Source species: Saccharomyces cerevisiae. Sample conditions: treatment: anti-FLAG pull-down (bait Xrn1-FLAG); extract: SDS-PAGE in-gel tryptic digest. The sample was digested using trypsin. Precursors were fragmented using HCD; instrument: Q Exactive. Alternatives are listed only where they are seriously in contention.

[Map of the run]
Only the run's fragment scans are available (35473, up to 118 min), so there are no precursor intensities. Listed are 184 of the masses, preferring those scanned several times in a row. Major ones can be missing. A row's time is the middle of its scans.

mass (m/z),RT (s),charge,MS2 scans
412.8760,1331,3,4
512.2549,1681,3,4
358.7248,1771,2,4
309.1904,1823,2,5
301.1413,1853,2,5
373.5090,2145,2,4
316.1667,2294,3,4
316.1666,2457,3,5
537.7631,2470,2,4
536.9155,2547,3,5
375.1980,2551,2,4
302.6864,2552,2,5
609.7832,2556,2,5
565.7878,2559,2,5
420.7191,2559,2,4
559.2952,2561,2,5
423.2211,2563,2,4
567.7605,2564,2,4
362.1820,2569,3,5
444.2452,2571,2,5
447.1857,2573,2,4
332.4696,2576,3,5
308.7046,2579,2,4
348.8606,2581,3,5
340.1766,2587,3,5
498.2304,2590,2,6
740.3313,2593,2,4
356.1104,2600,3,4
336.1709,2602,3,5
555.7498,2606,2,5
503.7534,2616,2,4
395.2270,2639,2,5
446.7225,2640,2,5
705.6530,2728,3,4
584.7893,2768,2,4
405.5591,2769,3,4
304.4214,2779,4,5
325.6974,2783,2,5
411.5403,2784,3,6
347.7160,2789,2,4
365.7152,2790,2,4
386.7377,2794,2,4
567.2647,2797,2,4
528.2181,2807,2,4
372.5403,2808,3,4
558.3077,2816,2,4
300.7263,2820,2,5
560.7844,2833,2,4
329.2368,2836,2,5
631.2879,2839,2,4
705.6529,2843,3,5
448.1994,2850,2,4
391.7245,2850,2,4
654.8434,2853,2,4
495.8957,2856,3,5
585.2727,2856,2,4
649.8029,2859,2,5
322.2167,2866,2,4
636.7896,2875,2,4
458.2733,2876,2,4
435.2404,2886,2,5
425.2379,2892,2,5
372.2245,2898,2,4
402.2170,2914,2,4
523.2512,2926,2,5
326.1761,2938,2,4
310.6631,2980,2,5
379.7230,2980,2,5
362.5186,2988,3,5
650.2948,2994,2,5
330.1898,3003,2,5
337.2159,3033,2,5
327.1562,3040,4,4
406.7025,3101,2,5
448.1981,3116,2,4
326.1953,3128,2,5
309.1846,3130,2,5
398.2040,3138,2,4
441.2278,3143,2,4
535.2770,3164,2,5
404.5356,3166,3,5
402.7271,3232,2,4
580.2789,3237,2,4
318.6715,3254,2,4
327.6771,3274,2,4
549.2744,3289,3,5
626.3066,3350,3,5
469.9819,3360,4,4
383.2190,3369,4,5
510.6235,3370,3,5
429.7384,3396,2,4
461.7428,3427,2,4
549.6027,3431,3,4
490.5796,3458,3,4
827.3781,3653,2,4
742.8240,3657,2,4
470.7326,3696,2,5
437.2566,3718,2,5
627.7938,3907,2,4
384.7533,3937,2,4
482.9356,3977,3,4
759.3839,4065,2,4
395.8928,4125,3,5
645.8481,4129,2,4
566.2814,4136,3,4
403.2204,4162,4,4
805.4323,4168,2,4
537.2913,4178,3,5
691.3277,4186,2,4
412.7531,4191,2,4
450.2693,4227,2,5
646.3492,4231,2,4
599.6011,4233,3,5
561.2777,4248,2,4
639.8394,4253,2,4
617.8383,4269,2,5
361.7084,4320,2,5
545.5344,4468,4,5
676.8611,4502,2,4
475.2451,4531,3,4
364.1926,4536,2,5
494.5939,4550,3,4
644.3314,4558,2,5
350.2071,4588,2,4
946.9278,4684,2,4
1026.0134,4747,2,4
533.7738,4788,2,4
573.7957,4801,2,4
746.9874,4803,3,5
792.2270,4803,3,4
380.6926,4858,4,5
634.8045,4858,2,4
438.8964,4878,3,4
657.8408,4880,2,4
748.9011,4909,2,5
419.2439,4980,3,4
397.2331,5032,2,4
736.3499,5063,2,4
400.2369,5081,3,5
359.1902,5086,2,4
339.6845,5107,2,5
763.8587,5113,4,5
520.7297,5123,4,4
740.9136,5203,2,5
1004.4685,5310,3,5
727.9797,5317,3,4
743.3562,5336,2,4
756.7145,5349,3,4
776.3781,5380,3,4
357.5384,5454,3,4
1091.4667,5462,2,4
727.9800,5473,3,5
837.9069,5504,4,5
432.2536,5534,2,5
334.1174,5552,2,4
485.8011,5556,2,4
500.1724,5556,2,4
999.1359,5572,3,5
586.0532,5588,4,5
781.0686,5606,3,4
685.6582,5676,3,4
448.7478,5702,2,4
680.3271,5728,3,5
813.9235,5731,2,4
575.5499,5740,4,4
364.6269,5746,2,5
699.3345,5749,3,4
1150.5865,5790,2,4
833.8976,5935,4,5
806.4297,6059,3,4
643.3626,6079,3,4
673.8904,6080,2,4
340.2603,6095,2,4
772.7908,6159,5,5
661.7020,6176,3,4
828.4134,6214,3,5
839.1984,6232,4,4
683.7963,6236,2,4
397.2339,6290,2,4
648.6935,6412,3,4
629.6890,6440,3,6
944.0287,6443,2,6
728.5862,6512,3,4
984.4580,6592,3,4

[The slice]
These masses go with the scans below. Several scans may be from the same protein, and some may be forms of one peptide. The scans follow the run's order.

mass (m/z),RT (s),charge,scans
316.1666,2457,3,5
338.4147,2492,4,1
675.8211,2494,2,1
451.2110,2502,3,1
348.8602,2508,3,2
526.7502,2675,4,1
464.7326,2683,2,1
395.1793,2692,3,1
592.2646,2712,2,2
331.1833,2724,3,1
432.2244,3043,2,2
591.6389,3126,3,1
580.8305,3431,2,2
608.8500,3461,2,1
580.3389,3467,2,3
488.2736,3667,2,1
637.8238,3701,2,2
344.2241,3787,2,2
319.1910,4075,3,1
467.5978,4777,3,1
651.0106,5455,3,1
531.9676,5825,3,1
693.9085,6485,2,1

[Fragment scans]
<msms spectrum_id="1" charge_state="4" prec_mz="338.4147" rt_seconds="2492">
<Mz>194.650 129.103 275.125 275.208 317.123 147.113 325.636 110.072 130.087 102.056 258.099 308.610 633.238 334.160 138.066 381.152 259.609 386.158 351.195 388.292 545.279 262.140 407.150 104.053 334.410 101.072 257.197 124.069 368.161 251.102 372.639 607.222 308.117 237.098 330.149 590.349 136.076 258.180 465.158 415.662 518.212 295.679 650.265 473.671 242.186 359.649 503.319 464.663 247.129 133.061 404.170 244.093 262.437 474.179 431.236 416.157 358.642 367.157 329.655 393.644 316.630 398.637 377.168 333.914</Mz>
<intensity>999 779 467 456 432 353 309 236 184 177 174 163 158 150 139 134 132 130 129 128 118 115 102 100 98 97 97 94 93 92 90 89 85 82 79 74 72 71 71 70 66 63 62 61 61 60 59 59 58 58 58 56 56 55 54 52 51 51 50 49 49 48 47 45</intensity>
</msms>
Plausible peptides: {"HHENDQSDIKK": 0.99}
Fragment assignments:
  194.650 y3++
  129.103 y1-H2O
  275.125 b2
  275.208 y2
  317.123 b5++
  147.113 y1
  110.072 imm. H
  130.087 y1-NH3
  102.056 imm. E
  308.610 b5-NH3++
  633.238 b5
  334.160 parent-NH3++++
  138.066 b2++
  381.152 b6++
  259.609 b4++
  386.158 b3-H2O
  351.195 y6-NH3++
  388.292 y3
  334.410 parent-NH3++++ isotope
  101.072 imm. Q
  257.197 y2-H2O
  372.639 b6-NH3++
  308.117 b5-H2O++
  590.349 y5
  258.180 y2-NH3
  415.662 b7-H2O++
  518.212 b4
  295.679 y5++
  473.671 b8-NH3++
  242.186 int. IK
  503.319 y4
  247.129 a2
  404.170 b3
  244.093 int. EN
  416.157 b7-NH3++
  333.914 parent-H2O++++

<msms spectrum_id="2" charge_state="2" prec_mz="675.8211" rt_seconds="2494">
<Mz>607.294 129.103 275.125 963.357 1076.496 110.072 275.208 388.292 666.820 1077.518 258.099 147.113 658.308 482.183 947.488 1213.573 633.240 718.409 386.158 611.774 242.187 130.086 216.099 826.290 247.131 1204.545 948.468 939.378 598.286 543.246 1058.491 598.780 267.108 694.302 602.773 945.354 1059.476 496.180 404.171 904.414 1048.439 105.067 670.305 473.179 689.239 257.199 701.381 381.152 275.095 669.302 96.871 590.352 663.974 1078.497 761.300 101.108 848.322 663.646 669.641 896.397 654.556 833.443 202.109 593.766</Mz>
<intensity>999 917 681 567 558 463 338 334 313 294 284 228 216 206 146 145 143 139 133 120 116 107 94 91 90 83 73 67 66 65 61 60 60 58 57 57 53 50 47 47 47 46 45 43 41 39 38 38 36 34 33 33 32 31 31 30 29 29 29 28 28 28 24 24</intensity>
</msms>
The same neutral mass as scan 1, in a different charge state and at about the same time. Recurring here: scan 1's b2, b3, b5, b6++, y1, y2, y3 and y5.
Plausible peptides: {"HHENDQSDIKK": 0.90}
Fragment assignments:
  607.294 y10++
  129.103 y1-H2O
  275.125 b2
  963.357 b8
  110.072 imm. H
  275.208 y2
  388.292 y3
  666.820 parent-H2O++
  147.113 y1
  482.183 b8++
  947.488 y8
  1213.573 y10
  633.240 b5
  718.409 y6
  386.158 b3-H2O
  242.187 int. IK
  130.086 y1-NH3
  216.099 int. QS
  247.131 a2
  1204.545 b10
  598.286 y10-H2O++
  598.780 y10-NH3++
  267.108 int. HE
  602.773 b10++
  945.354 b8-H2O
  496.180 int. HEND
  404.171 b3
  473.179 b8-H2O++
  257.199 y2-H2O
  701.381 y6-NH3
  381.152 b6++
  590.352 y5
  761.300 b6
  101.108 imm. K
  848.322 b7
  833.443 y7
  593.766 b10-H2O++

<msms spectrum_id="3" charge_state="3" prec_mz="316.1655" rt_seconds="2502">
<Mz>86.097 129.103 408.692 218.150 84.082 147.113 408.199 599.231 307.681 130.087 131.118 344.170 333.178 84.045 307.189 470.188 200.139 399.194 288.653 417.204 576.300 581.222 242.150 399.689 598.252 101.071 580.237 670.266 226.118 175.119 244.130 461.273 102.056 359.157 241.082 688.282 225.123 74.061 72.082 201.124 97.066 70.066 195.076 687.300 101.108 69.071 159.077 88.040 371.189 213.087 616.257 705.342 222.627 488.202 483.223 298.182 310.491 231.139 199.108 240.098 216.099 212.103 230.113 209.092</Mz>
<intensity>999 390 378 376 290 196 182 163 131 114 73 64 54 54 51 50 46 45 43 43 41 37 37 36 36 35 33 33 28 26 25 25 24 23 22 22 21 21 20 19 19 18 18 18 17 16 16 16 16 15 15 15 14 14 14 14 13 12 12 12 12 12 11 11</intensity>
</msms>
Plausible peptides: {"LQEDKDAK": 0.99}
Fragment assignments:
  86.097 imm. L/I
  129.103 y1-H2O
  408.692 y7-NH3++
  218.150 y2
  84.082 imm. K-NH3
  147.113 y1
  408.199 y7-H2O++
  130.087 y1-NH3
  344.170 y6-H2O++
  333.178 y3
  84.045 imm. E-H2O
  200.139 y2-H2O
  288.653 y5++
  417.204 y7++
  576.300 y5
  242.150 b2
  101.071 imm. Q
  244.130 int. DK
  461.273 y4
  102.056 imm. E
  359.157 int. DKD
  225.123 b2-NH3
  74.061 y1++
  201.124 y2-NH3
  101.108 imm. K
  88.040 imm. D
  371.189 b3
  705.342 y6
  222.627 y4-NH3++
  488.202 int. EDKD
  310.491 parent-NH3+++
  231.139 y4++

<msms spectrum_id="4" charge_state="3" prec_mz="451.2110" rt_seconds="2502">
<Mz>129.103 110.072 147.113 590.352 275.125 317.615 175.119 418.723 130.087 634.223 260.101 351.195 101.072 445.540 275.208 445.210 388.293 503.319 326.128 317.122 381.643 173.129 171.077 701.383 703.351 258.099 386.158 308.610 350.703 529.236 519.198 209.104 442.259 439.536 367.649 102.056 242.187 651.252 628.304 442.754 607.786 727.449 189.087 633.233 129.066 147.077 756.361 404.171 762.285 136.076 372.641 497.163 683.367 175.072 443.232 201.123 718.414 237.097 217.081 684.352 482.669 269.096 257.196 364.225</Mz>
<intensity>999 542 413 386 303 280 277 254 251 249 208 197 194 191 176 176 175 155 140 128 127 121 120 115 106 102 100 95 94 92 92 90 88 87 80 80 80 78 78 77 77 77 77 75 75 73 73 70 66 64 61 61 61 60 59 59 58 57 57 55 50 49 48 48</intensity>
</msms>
Compared with scan 1, the neutral mass is about 0.98 Da heavier. Shared peaks include that scan's b2, b3, y1, y2, y3, y4 and y5. Moved by the same mass, divided by the ion's charge: that scan's b4 to 519.198, b4++ to 260.101, b5 to 634.223, b5++ to 317.615, b6++ to 381.643.
Plausible peptides: {"HHEN(+0.98)DQSDIKK": 0.99}
Fragment assignments:
  129.103 y1-H2O
  110.072 imm. H
  147.113 y1
  590.352 y5
  275.125 b2
  317.615 b5++
  130.087 y1-NH3
  634.223 b5
  260.101 b4++
  351.195 y6-NH3++
  101.072 imm. Q
  445.540 parent-NH3+++
  275.208 y2
  445.210 parent-H2O+++
  388.293 y3
  503.319 y4
  381.643 b6++
  701.383 y6-NH3
  386.158 b3-H2O
  308.610 b5-H2O++
  350.703 y6-H2O++
  519.198 b4
  102.056 imm. E
  242.187 int. IK
  607.786 y10++
  404.171 b3
  762.285 b6
  372.641 b6-H2O++
  497.163 int. HEN(+0.98)D
  718.414 y6
  482.669 b8++
  257.196 y2-H2O

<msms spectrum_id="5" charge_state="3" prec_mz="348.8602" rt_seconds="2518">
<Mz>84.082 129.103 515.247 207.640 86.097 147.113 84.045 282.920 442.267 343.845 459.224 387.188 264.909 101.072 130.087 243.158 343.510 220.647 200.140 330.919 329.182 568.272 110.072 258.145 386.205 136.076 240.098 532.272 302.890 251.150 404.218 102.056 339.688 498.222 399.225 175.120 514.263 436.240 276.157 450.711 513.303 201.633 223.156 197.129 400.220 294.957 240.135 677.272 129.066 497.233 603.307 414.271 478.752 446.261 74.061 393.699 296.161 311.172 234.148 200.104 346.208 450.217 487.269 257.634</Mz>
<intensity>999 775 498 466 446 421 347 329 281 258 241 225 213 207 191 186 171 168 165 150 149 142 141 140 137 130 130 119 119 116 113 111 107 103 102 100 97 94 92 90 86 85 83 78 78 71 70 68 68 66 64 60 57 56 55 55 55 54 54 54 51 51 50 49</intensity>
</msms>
Plausible peptides: {"AKEIAQQEK": 0.99}
Fragment assignments:
  84.082 imm. K-NH3
  129.103 y1-H2O
  515.247 y4-NH3
  86.097 imm. L/I
  147.113 y1
  84.045 imm. E-H2O
  442.267 b4
  387.188 y3-NH3
  101.072 imm. Q
  130.087 y1-NH3
  200.140 b2
  329.182 b3
  258.145 y2-H2O
  386.205 y3-H2O
  532.272 y4
  404.218 y3
  102.056 imm. E
  514.263 y4-H2O
  276.157 y2
  513.303 b5
  603.307 y5
  414.271 a4
  478.752 y8-NH3++
  74.061 y1++
  311.172 b3-H2O
  487.269 y8++
  257.634 y4-H2O++

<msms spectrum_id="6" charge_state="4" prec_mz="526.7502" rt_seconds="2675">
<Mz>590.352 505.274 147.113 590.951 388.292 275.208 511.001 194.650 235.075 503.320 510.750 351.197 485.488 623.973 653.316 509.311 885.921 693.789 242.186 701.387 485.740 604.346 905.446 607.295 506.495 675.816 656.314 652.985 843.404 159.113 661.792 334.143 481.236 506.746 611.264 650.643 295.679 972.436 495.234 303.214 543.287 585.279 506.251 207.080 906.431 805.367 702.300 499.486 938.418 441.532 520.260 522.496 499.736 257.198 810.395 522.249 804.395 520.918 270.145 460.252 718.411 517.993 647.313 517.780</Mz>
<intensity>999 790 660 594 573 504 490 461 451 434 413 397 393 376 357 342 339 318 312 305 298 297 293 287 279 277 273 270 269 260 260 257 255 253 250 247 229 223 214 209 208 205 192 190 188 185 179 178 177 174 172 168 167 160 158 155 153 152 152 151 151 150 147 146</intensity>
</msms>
Relative to scan 1, this peptide measures about 753.34 Da heavier. Recurring here: scan 1's y1, y2, y3, y3++, y4, y5 and y5++. Moved by the same mass, divided by the ion's charge: scan 1's b5++ to 693.789 (b11++ here).
Plausible peptides: {"M(+15.99)SVYEKHHENDQSDIKK": 0.99}
Fragment assignments:
  590.352 y5
  147.113 y1
  590.951 y14+++
  388.292 y3
  275.208 y2
  511.001 parent-CH4SO++++ isotope
  194.650 y3++
  235.075 b2
  503.320 y4
  510.750 parent-CH4SO++++
  351.197 y6-NH3++
  623.973 y15+++
  653.316 y16+++ isotope
  885.921 y14++
  693.789 b11++
  242.186 int. IK
  701.387 y6-NH3
  607.295 y10++
  652.985 y16+++
  334.143 b3
  295.679 y5++
  207.080 a2
  522.496 parent-NH3++++
  257.198 y2-H2O
  522.249 parent-H2O++++
  804.395 y13++
  270.145 b3-CH4SO
  718.411 y6

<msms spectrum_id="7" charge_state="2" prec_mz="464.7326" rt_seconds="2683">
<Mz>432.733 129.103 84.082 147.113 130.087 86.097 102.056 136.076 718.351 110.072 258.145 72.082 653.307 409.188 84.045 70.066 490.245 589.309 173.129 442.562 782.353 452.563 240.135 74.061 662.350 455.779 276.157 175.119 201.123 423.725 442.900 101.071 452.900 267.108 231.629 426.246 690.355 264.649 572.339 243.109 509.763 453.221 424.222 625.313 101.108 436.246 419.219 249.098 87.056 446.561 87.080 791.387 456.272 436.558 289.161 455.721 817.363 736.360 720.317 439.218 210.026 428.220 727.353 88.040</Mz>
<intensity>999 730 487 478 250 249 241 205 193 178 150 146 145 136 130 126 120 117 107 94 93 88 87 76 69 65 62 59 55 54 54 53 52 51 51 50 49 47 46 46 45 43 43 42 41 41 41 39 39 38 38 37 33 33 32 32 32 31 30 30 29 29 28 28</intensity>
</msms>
Plausible peptides: {"RM(+15.99)SVYEK": 0.99}
Fragment assignments:
  432.733 parent-CH4SO++
  129.103 y1-H2O
  84.082 imm. K-NH3
  147.113 y1
  130.087 y1-NH3
  102.056 imm. E
  136.076 imm. Y
  718.351 b6-CH4SO
  258.145 y2-H2O
  72.082 imm. V
  653.307 b5
  84.045 imm. E-H2O
  490.245 b4
  589.309 b5-CH4SO
  782.353 b6
  276.157 y2
  426.246 b4-CH4SO
  625.313 y5
  101.108 imm. K
  455.721 parent-H2O++
  439.218 y3

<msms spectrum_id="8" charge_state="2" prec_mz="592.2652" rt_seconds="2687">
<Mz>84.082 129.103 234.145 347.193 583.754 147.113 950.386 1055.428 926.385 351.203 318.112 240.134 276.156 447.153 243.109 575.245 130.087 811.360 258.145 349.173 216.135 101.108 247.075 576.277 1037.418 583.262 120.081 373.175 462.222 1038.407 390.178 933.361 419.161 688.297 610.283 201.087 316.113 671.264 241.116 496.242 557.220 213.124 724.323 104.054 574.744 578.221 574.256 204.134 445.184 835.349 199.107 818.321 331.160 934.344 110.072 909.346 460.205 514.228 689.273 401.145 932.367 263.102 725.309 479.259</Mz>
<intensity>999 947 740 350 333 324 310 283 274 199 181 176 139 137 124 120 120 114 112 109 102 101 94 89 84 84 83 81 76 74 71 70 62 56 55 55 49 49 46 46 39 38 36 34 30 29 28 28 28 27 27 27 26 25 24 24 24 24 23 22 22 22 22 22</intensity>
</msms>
Plausible peptides: {"KEDSNNFDSK": 0.99}
Fragment assignments:
  84.082 imm. K-NH3
  129.103 y1-H2O
  234.145 y2
  583.754 parent-NH3++
  147.113 y1
  950.386 b8
  1055.428 y9
  926.385 y8
  240.134 b2-H2O
  130.087 y1-NH3
  811.360 y7
  258.145 b2
  349.173 y3
  216.135 y2-H2O
  101.108 a1
  1037.418 b9
  583.262 parent-H2O++
  120.081 imm. F
  373.175 b3
  1038.407 y9-NH3
  933.361 b8-NH3
  688.297 b6
  610.283 y5
  671.264 b6-NH3
  241.116 b2-NH3
  496.242 y4
  557.220 b5-NH3
  724.323 y6
  331.160 y3-H2O
  460.205 b4
  263.102 int. FD

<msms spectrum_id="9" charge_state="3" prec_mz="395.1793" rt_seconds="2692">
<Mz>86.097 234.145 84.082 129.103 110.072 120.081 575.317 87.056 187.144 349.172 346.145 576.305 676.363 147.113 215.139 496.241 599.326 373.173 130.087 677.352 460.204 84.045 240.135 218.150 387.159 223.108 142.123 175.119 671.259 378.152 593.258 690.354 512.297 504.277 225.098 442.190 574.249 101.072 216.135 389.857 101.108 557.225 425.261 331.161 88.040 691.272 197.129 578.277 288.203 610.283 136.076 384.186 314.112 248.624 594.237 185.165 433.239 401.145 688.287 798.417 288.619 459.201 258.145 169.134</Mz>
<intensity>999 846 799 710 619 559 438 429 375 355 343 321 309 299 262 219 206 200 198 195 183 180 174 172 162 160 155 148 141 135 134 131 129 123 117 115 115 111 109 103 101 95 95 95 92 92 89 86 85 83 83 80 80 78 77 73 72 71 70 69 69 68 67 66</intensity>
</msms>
The same neutral mass as scan 8, at another charge and at about the same time. Shared peaks include that scan's b3, b4, b6, y1, y2, y3, y4 and y5.
Plausible peptides: {"KEDSNNFDSK": 0.99}
Fragment assignments:
  234.145 y2
  84.082 imm. K-NH3
  129.103 y1-H2O
  120.081 imm. F
  87.056 imm. N
  349.172 y3
  147.113 y1
  496.241 y4
  373.173 b3
  130.087 y1-NH3
  460.204 b4
  84.045 imm. E-H2O
  240.135 b2-H2O
  671.259 b6-NH3
  593.258 y5-NH3
  442.190 b4-H2O
  574.249 b5
  216.135 y2-H2O
  101.108 a1
  557.225 b5-NH3
  331.161 y3-H2O
  88.040 imm. D
  610.283 y5
  248.624 y4++
  688.287 b6
  258.145 b2
Apparently also in the isolation window: LTAATNAK, charge 2, m/z 395.23; its peaks: b2 215.139, y2 218.150, y4 433.239, y5 504.277, y6 575.317, y7 676.363

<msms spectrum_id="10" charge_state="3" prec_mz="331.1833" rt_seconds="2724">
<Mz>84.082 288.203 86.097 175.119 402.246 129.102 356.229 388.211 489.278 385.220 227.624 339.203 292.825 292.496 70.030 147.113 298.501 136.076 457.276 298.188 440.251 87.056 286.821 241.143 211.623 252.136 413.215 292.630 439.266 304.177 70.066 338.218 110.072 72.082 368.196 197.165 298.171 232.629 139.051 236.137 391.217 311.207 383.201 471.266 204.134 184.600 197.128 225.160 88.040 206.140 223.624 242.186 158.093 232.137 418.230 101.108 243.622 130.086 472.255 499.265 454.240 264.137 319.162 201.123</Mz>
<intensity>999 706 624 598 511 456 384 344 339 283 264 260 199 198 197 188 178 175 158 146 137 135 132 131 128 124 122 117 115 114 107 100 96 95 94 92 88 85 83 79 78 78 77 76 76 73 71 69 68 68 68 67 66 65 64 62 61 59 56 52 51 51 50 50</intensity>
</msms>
Plausible peptides: {"KLNM(+15.99)SNIR": 0.99}
Fragment assignments:
  84.082 imm. K-NH3
  288.203 y2
  86.097 imm. L/I
  175.119 y1
  402.246 y3
  356.229 b3
  489.278 y4
  385.220 y3-NH3
  339.203 b3-NH3
  87.056 imm. N
  252.136 b4++
  439.266 b4-CH4SO
  338.218 b3-H2O
  236.137 y4-H2O++
  471.266 y4-H2O
  225.160 b2-NH3
  242.186 b2
  158.093 y1-NH3
  101.108 a1
  243.622 b4-NH3++
  472.255 y4-NH3

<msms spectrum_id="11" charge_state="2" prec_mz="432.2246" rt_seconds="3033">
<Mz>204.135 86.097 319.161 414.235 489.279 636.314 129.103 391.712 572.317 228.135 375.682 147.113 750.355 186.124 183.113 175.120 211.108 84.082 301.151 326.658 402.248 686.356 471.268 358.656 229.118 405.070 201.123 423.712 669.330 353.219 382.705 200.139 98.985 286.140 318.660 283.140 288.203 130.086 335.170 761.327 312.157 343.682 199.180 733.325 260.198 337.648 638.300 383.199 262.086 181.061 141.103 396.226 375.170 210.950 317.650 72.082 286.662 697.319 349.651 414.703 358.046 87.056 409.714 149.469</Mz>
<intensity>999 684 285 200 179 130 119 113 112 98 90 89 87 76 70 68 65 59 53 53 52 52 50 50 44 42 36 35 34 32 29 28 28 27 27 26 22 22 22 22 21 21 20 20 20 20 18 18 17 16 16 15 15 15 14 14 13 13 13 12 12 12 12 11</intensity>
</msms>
Compared with scan 10, this peptide measures about 128.09 Da lighter. Shared peaks include scan 10's y1, y2, y3 and y4. Moved by the same mass: scan 10's b3 to 228.135 (b2 here).
Plausible peptides: {"LNM(+15.99)SNIR": 0.99}
Fragment assignments:
  86.097 imm. L/I
  489.279 y4
  636.314 y5
  572.317 y5-CH4SO
  228.135 b2
  375.682 y6++
  750.355 y6
  175.120 y1
  211.108 b2-NH3
  402.248 y3
  686.356 y6-CH4SO
  471.268 y4-H2O
  423.712 parent-NH3++
  200.139 a2
  318.660 y5++
  288.203 y2
  343.682 y6-CH4SO++
  733.325 y6-NH3
  375.170 b3
  286.662 y5-CH4SO++
  87.056 imm. N

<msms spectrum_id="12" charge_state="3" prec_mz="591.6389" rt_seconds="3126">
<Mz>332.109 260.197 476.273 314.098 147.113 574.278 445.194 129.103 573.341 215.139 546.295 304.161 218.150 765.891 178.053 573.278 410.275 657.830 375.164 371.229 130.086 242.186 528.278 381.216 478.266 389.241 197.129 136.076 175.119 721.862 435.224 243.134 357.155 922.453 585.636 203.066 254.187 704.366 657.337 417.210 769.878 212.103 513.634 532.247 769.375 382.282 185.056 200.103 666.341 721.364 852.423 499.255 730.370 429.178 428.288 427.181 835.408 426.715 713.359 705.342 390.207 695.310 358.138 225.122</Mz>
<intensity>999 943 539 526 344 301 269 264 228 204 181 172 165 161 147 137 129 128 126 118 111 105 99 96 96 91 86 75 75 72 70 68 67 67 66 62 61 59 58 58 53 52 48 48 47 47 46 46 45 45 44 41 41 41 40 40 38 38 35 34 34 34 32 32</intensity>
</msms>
Compared with scan 3, the neutral mass is about 826.42 Da heavier. The peaks in common include that scan's y1, y2 and y6.
Plausible peptides: {"EIAQQEKLQEDKDAK": 0.99}
Fragment assignments:
  147.113 y1
  129.103 y1-H2O
  215.139 a2
  218.150 y2
  765.891 y13++
  657.830 y11-NH3++
  371.229 int. EKL
  130.086 y1-NH3
  721.862 y12-NH3++
  243.134 b2
  585.636 parent-H2O+++
  657.337 y11-H2O++
  769.878 b13-NH3++
  769.375 b13-H2O++
  666.341 y11++
  721.364 y12-H2O++
  730.370 y12++
  705.342 y6
  225.122 b2-H2O

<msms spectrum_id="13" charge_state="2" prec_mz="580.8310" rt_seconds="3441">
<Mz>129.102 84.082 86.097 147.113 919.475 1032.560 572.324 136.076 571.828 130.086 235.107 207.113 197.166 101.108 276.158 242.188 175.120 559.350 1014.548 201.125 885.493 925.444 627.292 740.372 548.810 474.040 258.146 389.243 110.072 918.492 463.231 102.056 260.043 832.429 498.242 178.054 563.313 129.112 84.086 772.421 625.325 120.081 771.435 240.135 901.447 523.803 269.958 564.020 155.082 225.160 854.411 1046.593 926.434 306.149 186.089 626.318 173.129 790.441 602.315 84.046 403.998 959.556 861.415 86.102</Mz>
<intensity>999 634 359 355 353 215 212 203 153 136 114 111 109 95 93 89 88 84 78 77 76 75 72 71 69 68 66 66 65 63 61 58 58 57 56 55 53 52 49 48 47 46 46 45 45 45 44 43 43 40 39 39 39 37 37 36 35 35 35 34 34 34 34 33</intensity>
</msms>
Plausible peptides: {"KLSGTN(+0.98)AVLEK": 0.95}
Fragment assignments:
  129.102 y1-H2O
  84.082 imm. K-NH3
  86.097 imm. L/I
  147.113 y1
  919.475 y9
  1032.560 y10
  572.324 parent-NH3++
  571.828 parent-H2O++
  130.086 y1-NH3
  101.108 a1
  276.158 y2
  242.188 b2
  559.350 y5
  1014.548 b10
  885.493 b9
  258.146 y2-H2O
  389.243 y3
  102.056 imm. E
  832.429 y8
  772.421 b8
  225.160 b2-NH3
  602.315 b6
  84.046 imm. E-H2O

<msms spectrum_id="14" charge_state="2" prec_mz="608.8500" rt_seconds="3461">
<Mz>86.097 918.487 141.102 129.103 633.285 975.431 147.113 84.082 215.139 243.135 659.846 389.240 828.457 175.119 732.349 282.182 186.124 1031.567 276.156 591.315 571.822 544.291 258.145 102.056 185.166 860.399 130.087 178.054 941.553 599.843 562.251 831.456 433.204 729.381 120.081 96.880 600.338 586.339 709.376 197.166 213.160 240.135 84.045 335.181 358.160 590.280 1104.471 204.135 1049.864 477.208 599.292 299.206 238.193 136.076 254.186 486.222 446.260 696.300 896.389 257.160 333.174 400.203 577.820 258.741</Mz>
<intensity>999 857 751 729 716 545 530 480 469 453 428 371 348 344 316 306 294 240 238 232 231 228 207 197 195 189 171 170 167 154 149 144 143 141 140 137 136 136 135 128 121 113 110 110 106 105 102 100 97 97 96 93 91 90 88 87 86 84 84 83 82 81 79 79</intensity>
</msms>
Relative to scan 13, this peptide measures about 56.04 Da heavier. Recurring here: scan 13's y1, y2 and y3. Moved by the same mass: scan 13's b8 to 828.457.
Plausible peptides: {"K(+57.02)LSGTNAVLEK": 0.85, "(+57.02)-KLSGTNAVLEK": 0.05}
Fragment assignments (top candidate):
  86.097 imm. L/I
  918.487 y9
  129.103 y1-H2O
  147.113 y1
  84.082 imm. K-NH3
  389.240 y3
  828.457 b8
  282.182 b2-NH3
  1031.567 y10
  276.156 y2
  258.145 y2-H2O
  102.056 imm. E
  130.087 y1-NH3
  941.553 b9
  599.843 parent-H2O++
  831.456 y8
  729.381 b7
  600.338 parent-NH3++
  84.045 imm. E-H2O
  299.206 b2

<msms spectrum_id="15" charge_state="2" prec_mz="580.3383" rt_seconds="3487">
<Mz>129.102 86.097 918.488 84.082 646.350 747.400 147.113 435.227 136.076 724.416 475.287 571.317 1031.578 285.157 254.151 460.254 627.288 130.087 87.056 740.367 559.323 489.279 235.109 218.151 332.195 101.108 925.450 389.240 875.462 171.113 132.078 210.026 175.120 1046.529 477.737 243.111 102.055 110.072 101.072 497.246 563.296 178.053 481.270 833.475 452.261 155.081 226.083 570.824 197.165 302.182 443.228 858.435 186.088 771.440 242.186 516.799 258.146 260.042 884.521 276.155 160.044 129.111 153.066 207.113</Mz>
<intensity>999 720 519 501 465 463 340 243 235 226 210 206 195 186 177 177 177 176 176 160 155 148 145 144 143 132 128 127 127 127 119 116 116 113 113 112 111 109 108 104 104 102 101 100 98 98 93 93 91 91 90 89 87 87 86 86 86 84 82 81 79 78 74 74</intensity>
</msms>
Compared with scan 14, the neutral mass is about 57.02 Da lighter. The peaks in common include that scan's y1, y2, y3, y9 and y10. Moved by the same mass: scan 14's b2 to 242.186, b8 to 771.440, b9 to 884.521.
Plausible peptides: {"KLSGTNAVLEK": 0.99}
Fragment assignments:
  129.102 y1-H2O
  86.097 imm. L/I
  918.488 y9
  84.082 imm. K-NH3
  147.113 y1
  1031.578 y10
  285.157 int. NAV
  130.087 y1-NH3
  87.056 imm. N
  101.108 a1
  389.240 y3
  102.055 imm. E
  771.440 b8
  242.186 b2
  258.146 y2-H2O
  884.521 b9
  276.155 y2

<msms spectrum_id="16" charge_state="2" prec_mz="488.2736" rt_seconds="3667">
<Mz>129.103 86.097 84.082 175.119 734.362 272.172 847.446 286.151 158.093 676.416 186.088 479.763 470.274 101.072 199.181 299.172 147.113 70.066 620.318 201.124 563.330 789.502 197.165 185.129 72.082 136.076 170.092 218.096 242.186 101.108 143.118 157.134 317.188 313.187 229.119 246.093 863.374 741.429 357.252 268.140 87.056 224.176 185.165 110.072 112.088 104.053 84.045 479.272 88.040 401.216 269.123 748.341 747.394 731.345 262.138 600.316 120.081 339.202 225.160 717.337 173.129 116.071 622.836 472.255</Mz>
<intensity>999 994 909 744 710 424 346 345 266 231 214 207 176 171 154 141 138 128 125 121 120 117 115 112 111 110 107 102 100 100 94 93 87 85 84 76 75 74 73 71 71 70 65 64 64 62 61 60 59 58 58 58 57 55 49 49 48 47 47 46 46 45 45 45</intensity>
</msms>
Plausible peptides: {"KLNMSNIR": 0.99}
Fragment assignments:
  86.097 imm. L/I
  84.082 imm. K-NH3
  175.119 y1
  734.362 y6
  847.446 y7
  158.093 y1-NH3
  479.763 parent-NH3++
  620.318 y5
  242.186 b2
  101.108 a1
  87.056 imm. N
  224.176 b2-H2O
  112.088 imm. R-NH3
  104.053 imm. M
  479.272 parent-H2O++
  401.216 b7++
  339.202 b3-NH3
  225.160 b2-NH3
  717.337 y6-NH3
  472.255 y4-NH3

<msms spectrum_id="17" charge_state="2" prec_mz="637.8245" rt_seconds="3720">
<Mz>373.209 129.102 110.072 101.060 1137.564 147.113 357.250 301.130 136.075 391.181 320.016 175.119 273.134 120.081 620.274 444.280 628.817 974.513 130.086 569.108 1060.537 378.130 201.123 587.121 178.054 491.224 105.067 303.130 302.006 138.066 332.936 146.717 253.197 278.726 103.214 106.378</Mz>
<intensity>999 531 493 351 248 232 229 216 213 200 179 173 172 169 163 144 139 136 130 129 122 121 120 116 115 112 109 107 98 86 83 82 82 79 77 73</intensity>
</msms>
Plausible peptides: {"HYETNVSSPLK": 0.99}
Fragment assignments:
  129.102 y1-H2O
  110.072 imm. H
  1137.564 y10
  147.113 y1
  357.250 y3
  301.130 b2
  136.075 imm. Y
  273.134 a2
  444.280 y4
  628.817 parent-H2O++
  974.513 y9
  130.086 y1-NH3

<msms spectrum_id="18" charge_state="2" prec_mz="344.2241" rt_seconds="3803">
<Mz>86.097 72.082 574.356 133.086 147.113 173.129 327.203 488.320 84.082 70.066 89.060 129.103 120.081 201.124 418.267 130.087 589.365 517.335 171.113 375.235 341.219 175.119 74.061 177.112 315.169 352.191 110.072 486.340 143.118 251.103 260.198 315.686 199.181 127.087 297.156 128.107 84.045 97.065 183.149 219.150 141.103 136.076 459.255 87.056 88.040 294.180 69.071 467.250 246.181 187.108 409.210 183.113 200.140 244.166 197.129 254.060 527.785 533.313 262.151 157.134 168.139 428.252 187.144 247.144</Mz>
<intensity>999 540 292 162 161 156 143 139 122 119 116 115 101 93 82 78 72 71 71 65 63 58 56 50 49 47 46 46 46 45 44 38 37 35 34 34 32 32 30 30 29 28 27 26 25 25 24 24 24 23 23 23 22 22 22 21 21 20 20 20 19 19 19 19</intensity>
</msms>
Plausible peptides: {"LGVSAIK": 0.90}
Fragment assignments:
  86.097 imm. L/I
  72.082 imm. V
  574.356 y6
  147.113 y1
  84.082 imm. K-NH3
  129.103 y1-H2O
  201.124 y4-NH3++
  418.267 y4
  130.087 y1-NH3
  517.335 y5
  171.113 b2
  315.169 int. GVSA
  143.118 a2
  260.198 y2
  187.108 int. VS
  428.252 b5

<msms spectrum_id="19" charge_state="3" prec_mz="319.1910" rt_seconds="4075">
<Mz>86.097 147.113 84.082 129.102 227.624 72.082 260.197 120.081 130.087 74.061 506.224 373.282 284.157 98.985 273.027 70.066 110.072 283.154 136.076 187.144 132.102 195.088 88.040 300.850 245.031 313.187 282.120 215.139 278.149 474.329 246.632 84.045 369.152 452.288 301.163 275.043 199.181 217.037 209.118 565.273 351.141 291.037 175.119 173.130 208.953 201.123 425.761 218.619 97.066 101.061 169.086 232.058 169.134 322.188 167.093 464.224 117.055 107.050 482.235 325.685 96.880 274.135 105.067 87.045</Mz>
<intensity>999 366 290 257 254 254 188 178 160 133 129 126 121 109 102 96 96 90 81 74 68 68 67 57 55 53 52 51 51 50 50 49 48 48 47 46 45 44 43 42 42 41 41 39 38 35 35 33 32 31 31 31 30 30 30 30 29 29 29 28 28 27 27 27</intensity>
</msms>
Plausible peptides: {"SGHSLTLLK": 0.99}
Fragment assignments:
  86.097 imm. L/I
  147.113 y1
  84.082 imm. K-NH3
  129.102 y1-H2O
  260.197 y2
  130.087 y1-NH3
  74.061 y1++
  373.282 y3
  110.072 imm. H
  187.144 y3++
  195.088 int. GH
  313.187 parent-H2O+++
  282.120 b3
  215.139 int. LT
  474.329 y4
  369.152 b4
  565.273 b6-H2O
  351.141 b4-H2O
  173.130 int. SL-CO
  201.123 int. SL
  425.761 y8-H2O++
  167.093 int. GH-CO
  464.224 b5-H2O
  482.235 b5

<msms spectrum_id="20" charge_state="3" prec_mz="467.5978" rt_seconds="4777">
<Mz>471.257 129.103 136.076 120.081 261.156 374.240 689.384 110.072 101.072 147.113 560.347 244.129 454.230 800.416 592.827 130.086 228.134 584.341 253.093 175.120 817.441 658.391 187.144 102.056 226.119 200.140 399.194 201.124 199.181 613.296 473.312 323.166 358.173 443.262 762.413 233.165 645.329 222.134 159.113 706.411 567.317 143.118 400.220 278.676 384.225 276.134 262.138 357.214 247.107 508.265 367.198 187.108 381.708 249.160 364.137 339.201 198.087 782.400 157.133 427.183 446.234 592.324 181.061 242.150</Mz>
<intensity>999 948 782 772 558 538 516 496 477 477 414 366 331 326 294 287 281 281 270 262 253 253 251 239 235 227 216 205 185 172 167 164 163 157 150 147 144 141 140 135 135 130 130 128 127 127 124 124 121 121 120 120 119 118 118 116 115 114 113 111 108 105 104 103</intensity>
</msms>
Plausible peptides: {"DKNILQESVLNK": 0.99}
Fragment assignments:
  471.257 b4
  129.103 y1-H2O
  261.156 y2
  374.240 y3
  689.384 y6
  101.072 imm. Q
  147.113 y1
  244.129 b2
  454.230 b4-NH3
  800.416 y7-NH3
  130.086 y1-NH3
  584.341 b5
  817.441 y7
  102.056 imm. E
  226.119 b2-H2O
  473.312 y4
  358.173 b3
  443.262 a4
  567.317 b5-NH3
  400.220 y7-H2O++
  357.214 y3-NH3

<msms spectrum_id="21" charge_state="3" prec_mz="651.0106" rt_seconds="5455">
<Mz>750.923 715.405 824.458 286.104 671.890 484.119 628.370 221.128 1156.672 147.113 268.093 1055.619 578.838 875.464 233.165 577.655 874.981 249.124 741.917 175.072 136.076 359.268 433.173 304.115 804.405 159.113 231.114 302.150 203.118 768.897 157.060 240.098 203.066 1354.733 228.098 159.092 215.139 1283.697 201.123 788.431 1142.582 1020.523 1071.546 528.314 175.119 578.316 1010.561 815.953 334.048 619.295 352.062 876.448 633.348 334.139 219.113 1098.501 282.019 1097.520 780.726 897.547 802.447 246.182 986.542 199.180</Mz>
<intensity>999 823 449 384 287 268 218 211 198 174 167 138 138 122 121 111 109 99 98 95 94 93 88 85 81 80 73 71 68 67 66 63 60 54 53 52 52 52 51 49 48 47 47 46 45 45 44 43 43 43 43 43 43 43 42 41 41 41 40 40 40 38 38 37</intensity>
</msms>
Plausible peptides: {"DSTFASSVTGTLRPGDLVK": 0.99}
Fragment assignments:
  750.923 y15++
  715.405 y14++
  824.458 y16++
  286.104 b3-H2O
  671.890 y13++
  628.370 y6
  221.128 int. TF-CO
  1156.672 y11
  147.113 y1
  1055.619 y10
  578.838 y11++
  874.981 y17++
  249.124 int. TF
  741.917 y15-H2O++
  175.072 a2
  359.268 y3
  433.173 b4-H2O
  304.115 b3
  231.114 int. TF-H2O
  203.066 b2
  215.139 int. TL
  201.123 int. VT
  528.314 y10++
  219.113 int. FA
  897.547 y8
  246.182 y2

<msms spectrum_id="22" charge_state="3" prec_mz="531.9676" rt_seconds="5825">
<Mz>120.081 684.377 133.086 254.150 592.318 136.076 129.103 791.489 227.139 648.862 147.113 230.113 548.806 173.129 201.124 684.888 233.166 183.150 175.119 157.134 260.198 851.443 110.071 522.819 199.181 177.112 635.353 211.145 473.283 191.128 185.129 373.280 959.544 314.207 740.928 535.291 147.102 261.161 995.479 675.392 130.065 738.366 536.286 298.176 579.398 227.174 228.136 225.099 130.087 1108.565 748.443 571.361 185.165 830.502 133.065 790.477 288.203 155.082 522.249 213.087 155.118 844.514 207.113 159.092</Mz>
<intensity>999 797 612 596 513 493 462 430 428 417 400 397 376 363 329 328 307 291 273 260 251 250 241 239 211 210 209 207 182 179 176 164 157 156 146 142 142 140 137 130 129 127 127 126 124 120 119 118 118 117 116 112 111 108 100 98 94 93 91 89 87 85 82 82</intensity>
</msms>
Plausible peptides: {"(+42.01)-ALAISHEDTQILLK": 0.99}
Fragment assignments:
  684.377 y12++
  592.318 y10++
  129.103 y1-H2O
  227.139 b2
  648.862 y11++
  147.113 y1
  548.806 y9++
  260.198 y2
  110.071 imm. H
  635.353 b6
  373.280 y3
  959.544 y8
  740.928 y13++
  298.176 b3
  130.087 y1-NH3
  830.502 y7

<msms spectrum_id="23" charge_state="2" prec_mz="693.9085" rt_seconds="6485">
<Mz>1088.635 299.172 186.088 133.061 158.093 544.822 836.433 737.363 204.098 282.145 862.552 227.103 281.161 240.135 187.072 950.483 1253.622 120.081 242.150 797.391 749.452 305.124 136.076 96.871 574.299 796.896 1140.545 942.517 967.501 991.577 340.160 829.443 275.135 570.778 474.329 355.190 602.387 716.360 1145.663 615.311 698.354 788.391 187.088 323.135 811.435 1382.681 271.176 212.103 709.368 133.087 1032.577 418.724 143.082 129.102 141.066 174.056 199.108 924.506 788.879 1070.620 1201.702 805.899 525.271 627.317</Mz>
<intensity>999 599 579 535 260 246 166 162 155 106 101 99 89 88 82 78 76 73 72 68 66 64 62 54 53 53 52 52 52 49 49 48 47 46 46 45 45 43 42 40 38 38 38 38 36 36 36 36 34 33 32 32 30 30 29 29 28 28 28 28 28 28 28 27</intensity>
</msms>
Plausible peptides: {"NAIPEIFQTLLK": 0.90}
Fragment assignments:
  1088.635 y9
  299.172 b3
  186.088 b2
  158.093 a2
  544.822 y9++
  282.145 b3-NH3
  227.103 int. PE
  281.161 b3-H2O
  120.081 imm. F
  749.452 y6
  991.577 y8
  474.329 y4
  602.387 y5
  716.360 int. PEIFQT
  615.311 int. PEIFQ
  271.176 a3
  129.102 y1-H2O
  199.108 int. PE-CO
  1070.620 y9-H2O
  525.271 b5

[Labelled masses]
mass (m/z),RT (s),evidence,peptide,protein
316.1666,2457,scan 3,LQEDKDAK,RTF1
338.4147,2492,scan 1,HHENDQSDIKK,RTF1
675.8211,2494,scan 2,HHENDQSDIKK,RTF1
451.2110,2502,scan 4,HHEN(+0.98)DQSDIKK,RTF1
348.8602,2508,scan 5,AKEIAQQEK,RTF1
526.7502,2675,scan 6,M(+15.99)SVYEKHHENDQSDIKK,RTF1
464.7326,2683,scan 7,RM(+15.99)SVYEK,RTF1
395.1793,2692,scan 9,KEDSNNFDSK,RTF1
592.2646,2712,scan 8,KEDSNNFDSK,RTF1
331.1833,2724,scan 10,KLNM(+15.99)SNIR,RTF1
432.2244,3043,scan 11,LNM(+15.99)SNIR,RTF1
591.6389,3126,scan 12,EIAQQEKLQEDKDAK,RTF1
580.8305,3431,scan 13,KLSGTN(+0.98)AVLEK,RTF1
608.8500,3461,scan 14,K(+57.02)LSGTNAVLEK (site uncertain),RTF1
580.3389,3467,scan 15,KLSGTNAVLEK,RTF1
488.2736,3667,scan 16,KLNMSNIR,RTF1
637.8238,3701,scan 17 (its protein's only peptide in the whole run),HYETNVSSPLK,BCK1 (rests on one peptide)
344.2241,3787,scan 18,LGVSAIK,ARX1
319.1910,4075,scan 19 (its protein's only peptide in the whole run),SGHSLTLLK,KEL1 (rests on one peptide)
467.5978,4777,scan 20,DKNILQESVLNK,ARX1
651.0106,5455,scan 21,DSTFASSVTGTLRPGDLVK,ARX1
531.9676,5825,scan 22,(+42.01)-ALAISHEDTQILLK,ARX1
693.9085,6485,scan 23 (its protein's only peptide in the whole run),NAIPEIFQTLLK,CBP2 (rests on one peptide)

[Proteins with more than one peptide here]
- Scans 1, 2, 3, 4, 5, 6, 7, 8, 9, 10, 11, 12, 13, 14, 15 and 16: 10 peptides of RNA polymerase-associated protein RTF1 (RTF1, P53064). These scans cover residues 391-401, 433-450, 460-467, 474-483 and 509-525 of its 558 residues.
- Scans 18, 20, 21 and 22: 4 peptides of Probable metalloprotease ARX1 (ARX1, Q03862). These scans cover residues 2-27, 122-140 and 478-484 of its 593 residues.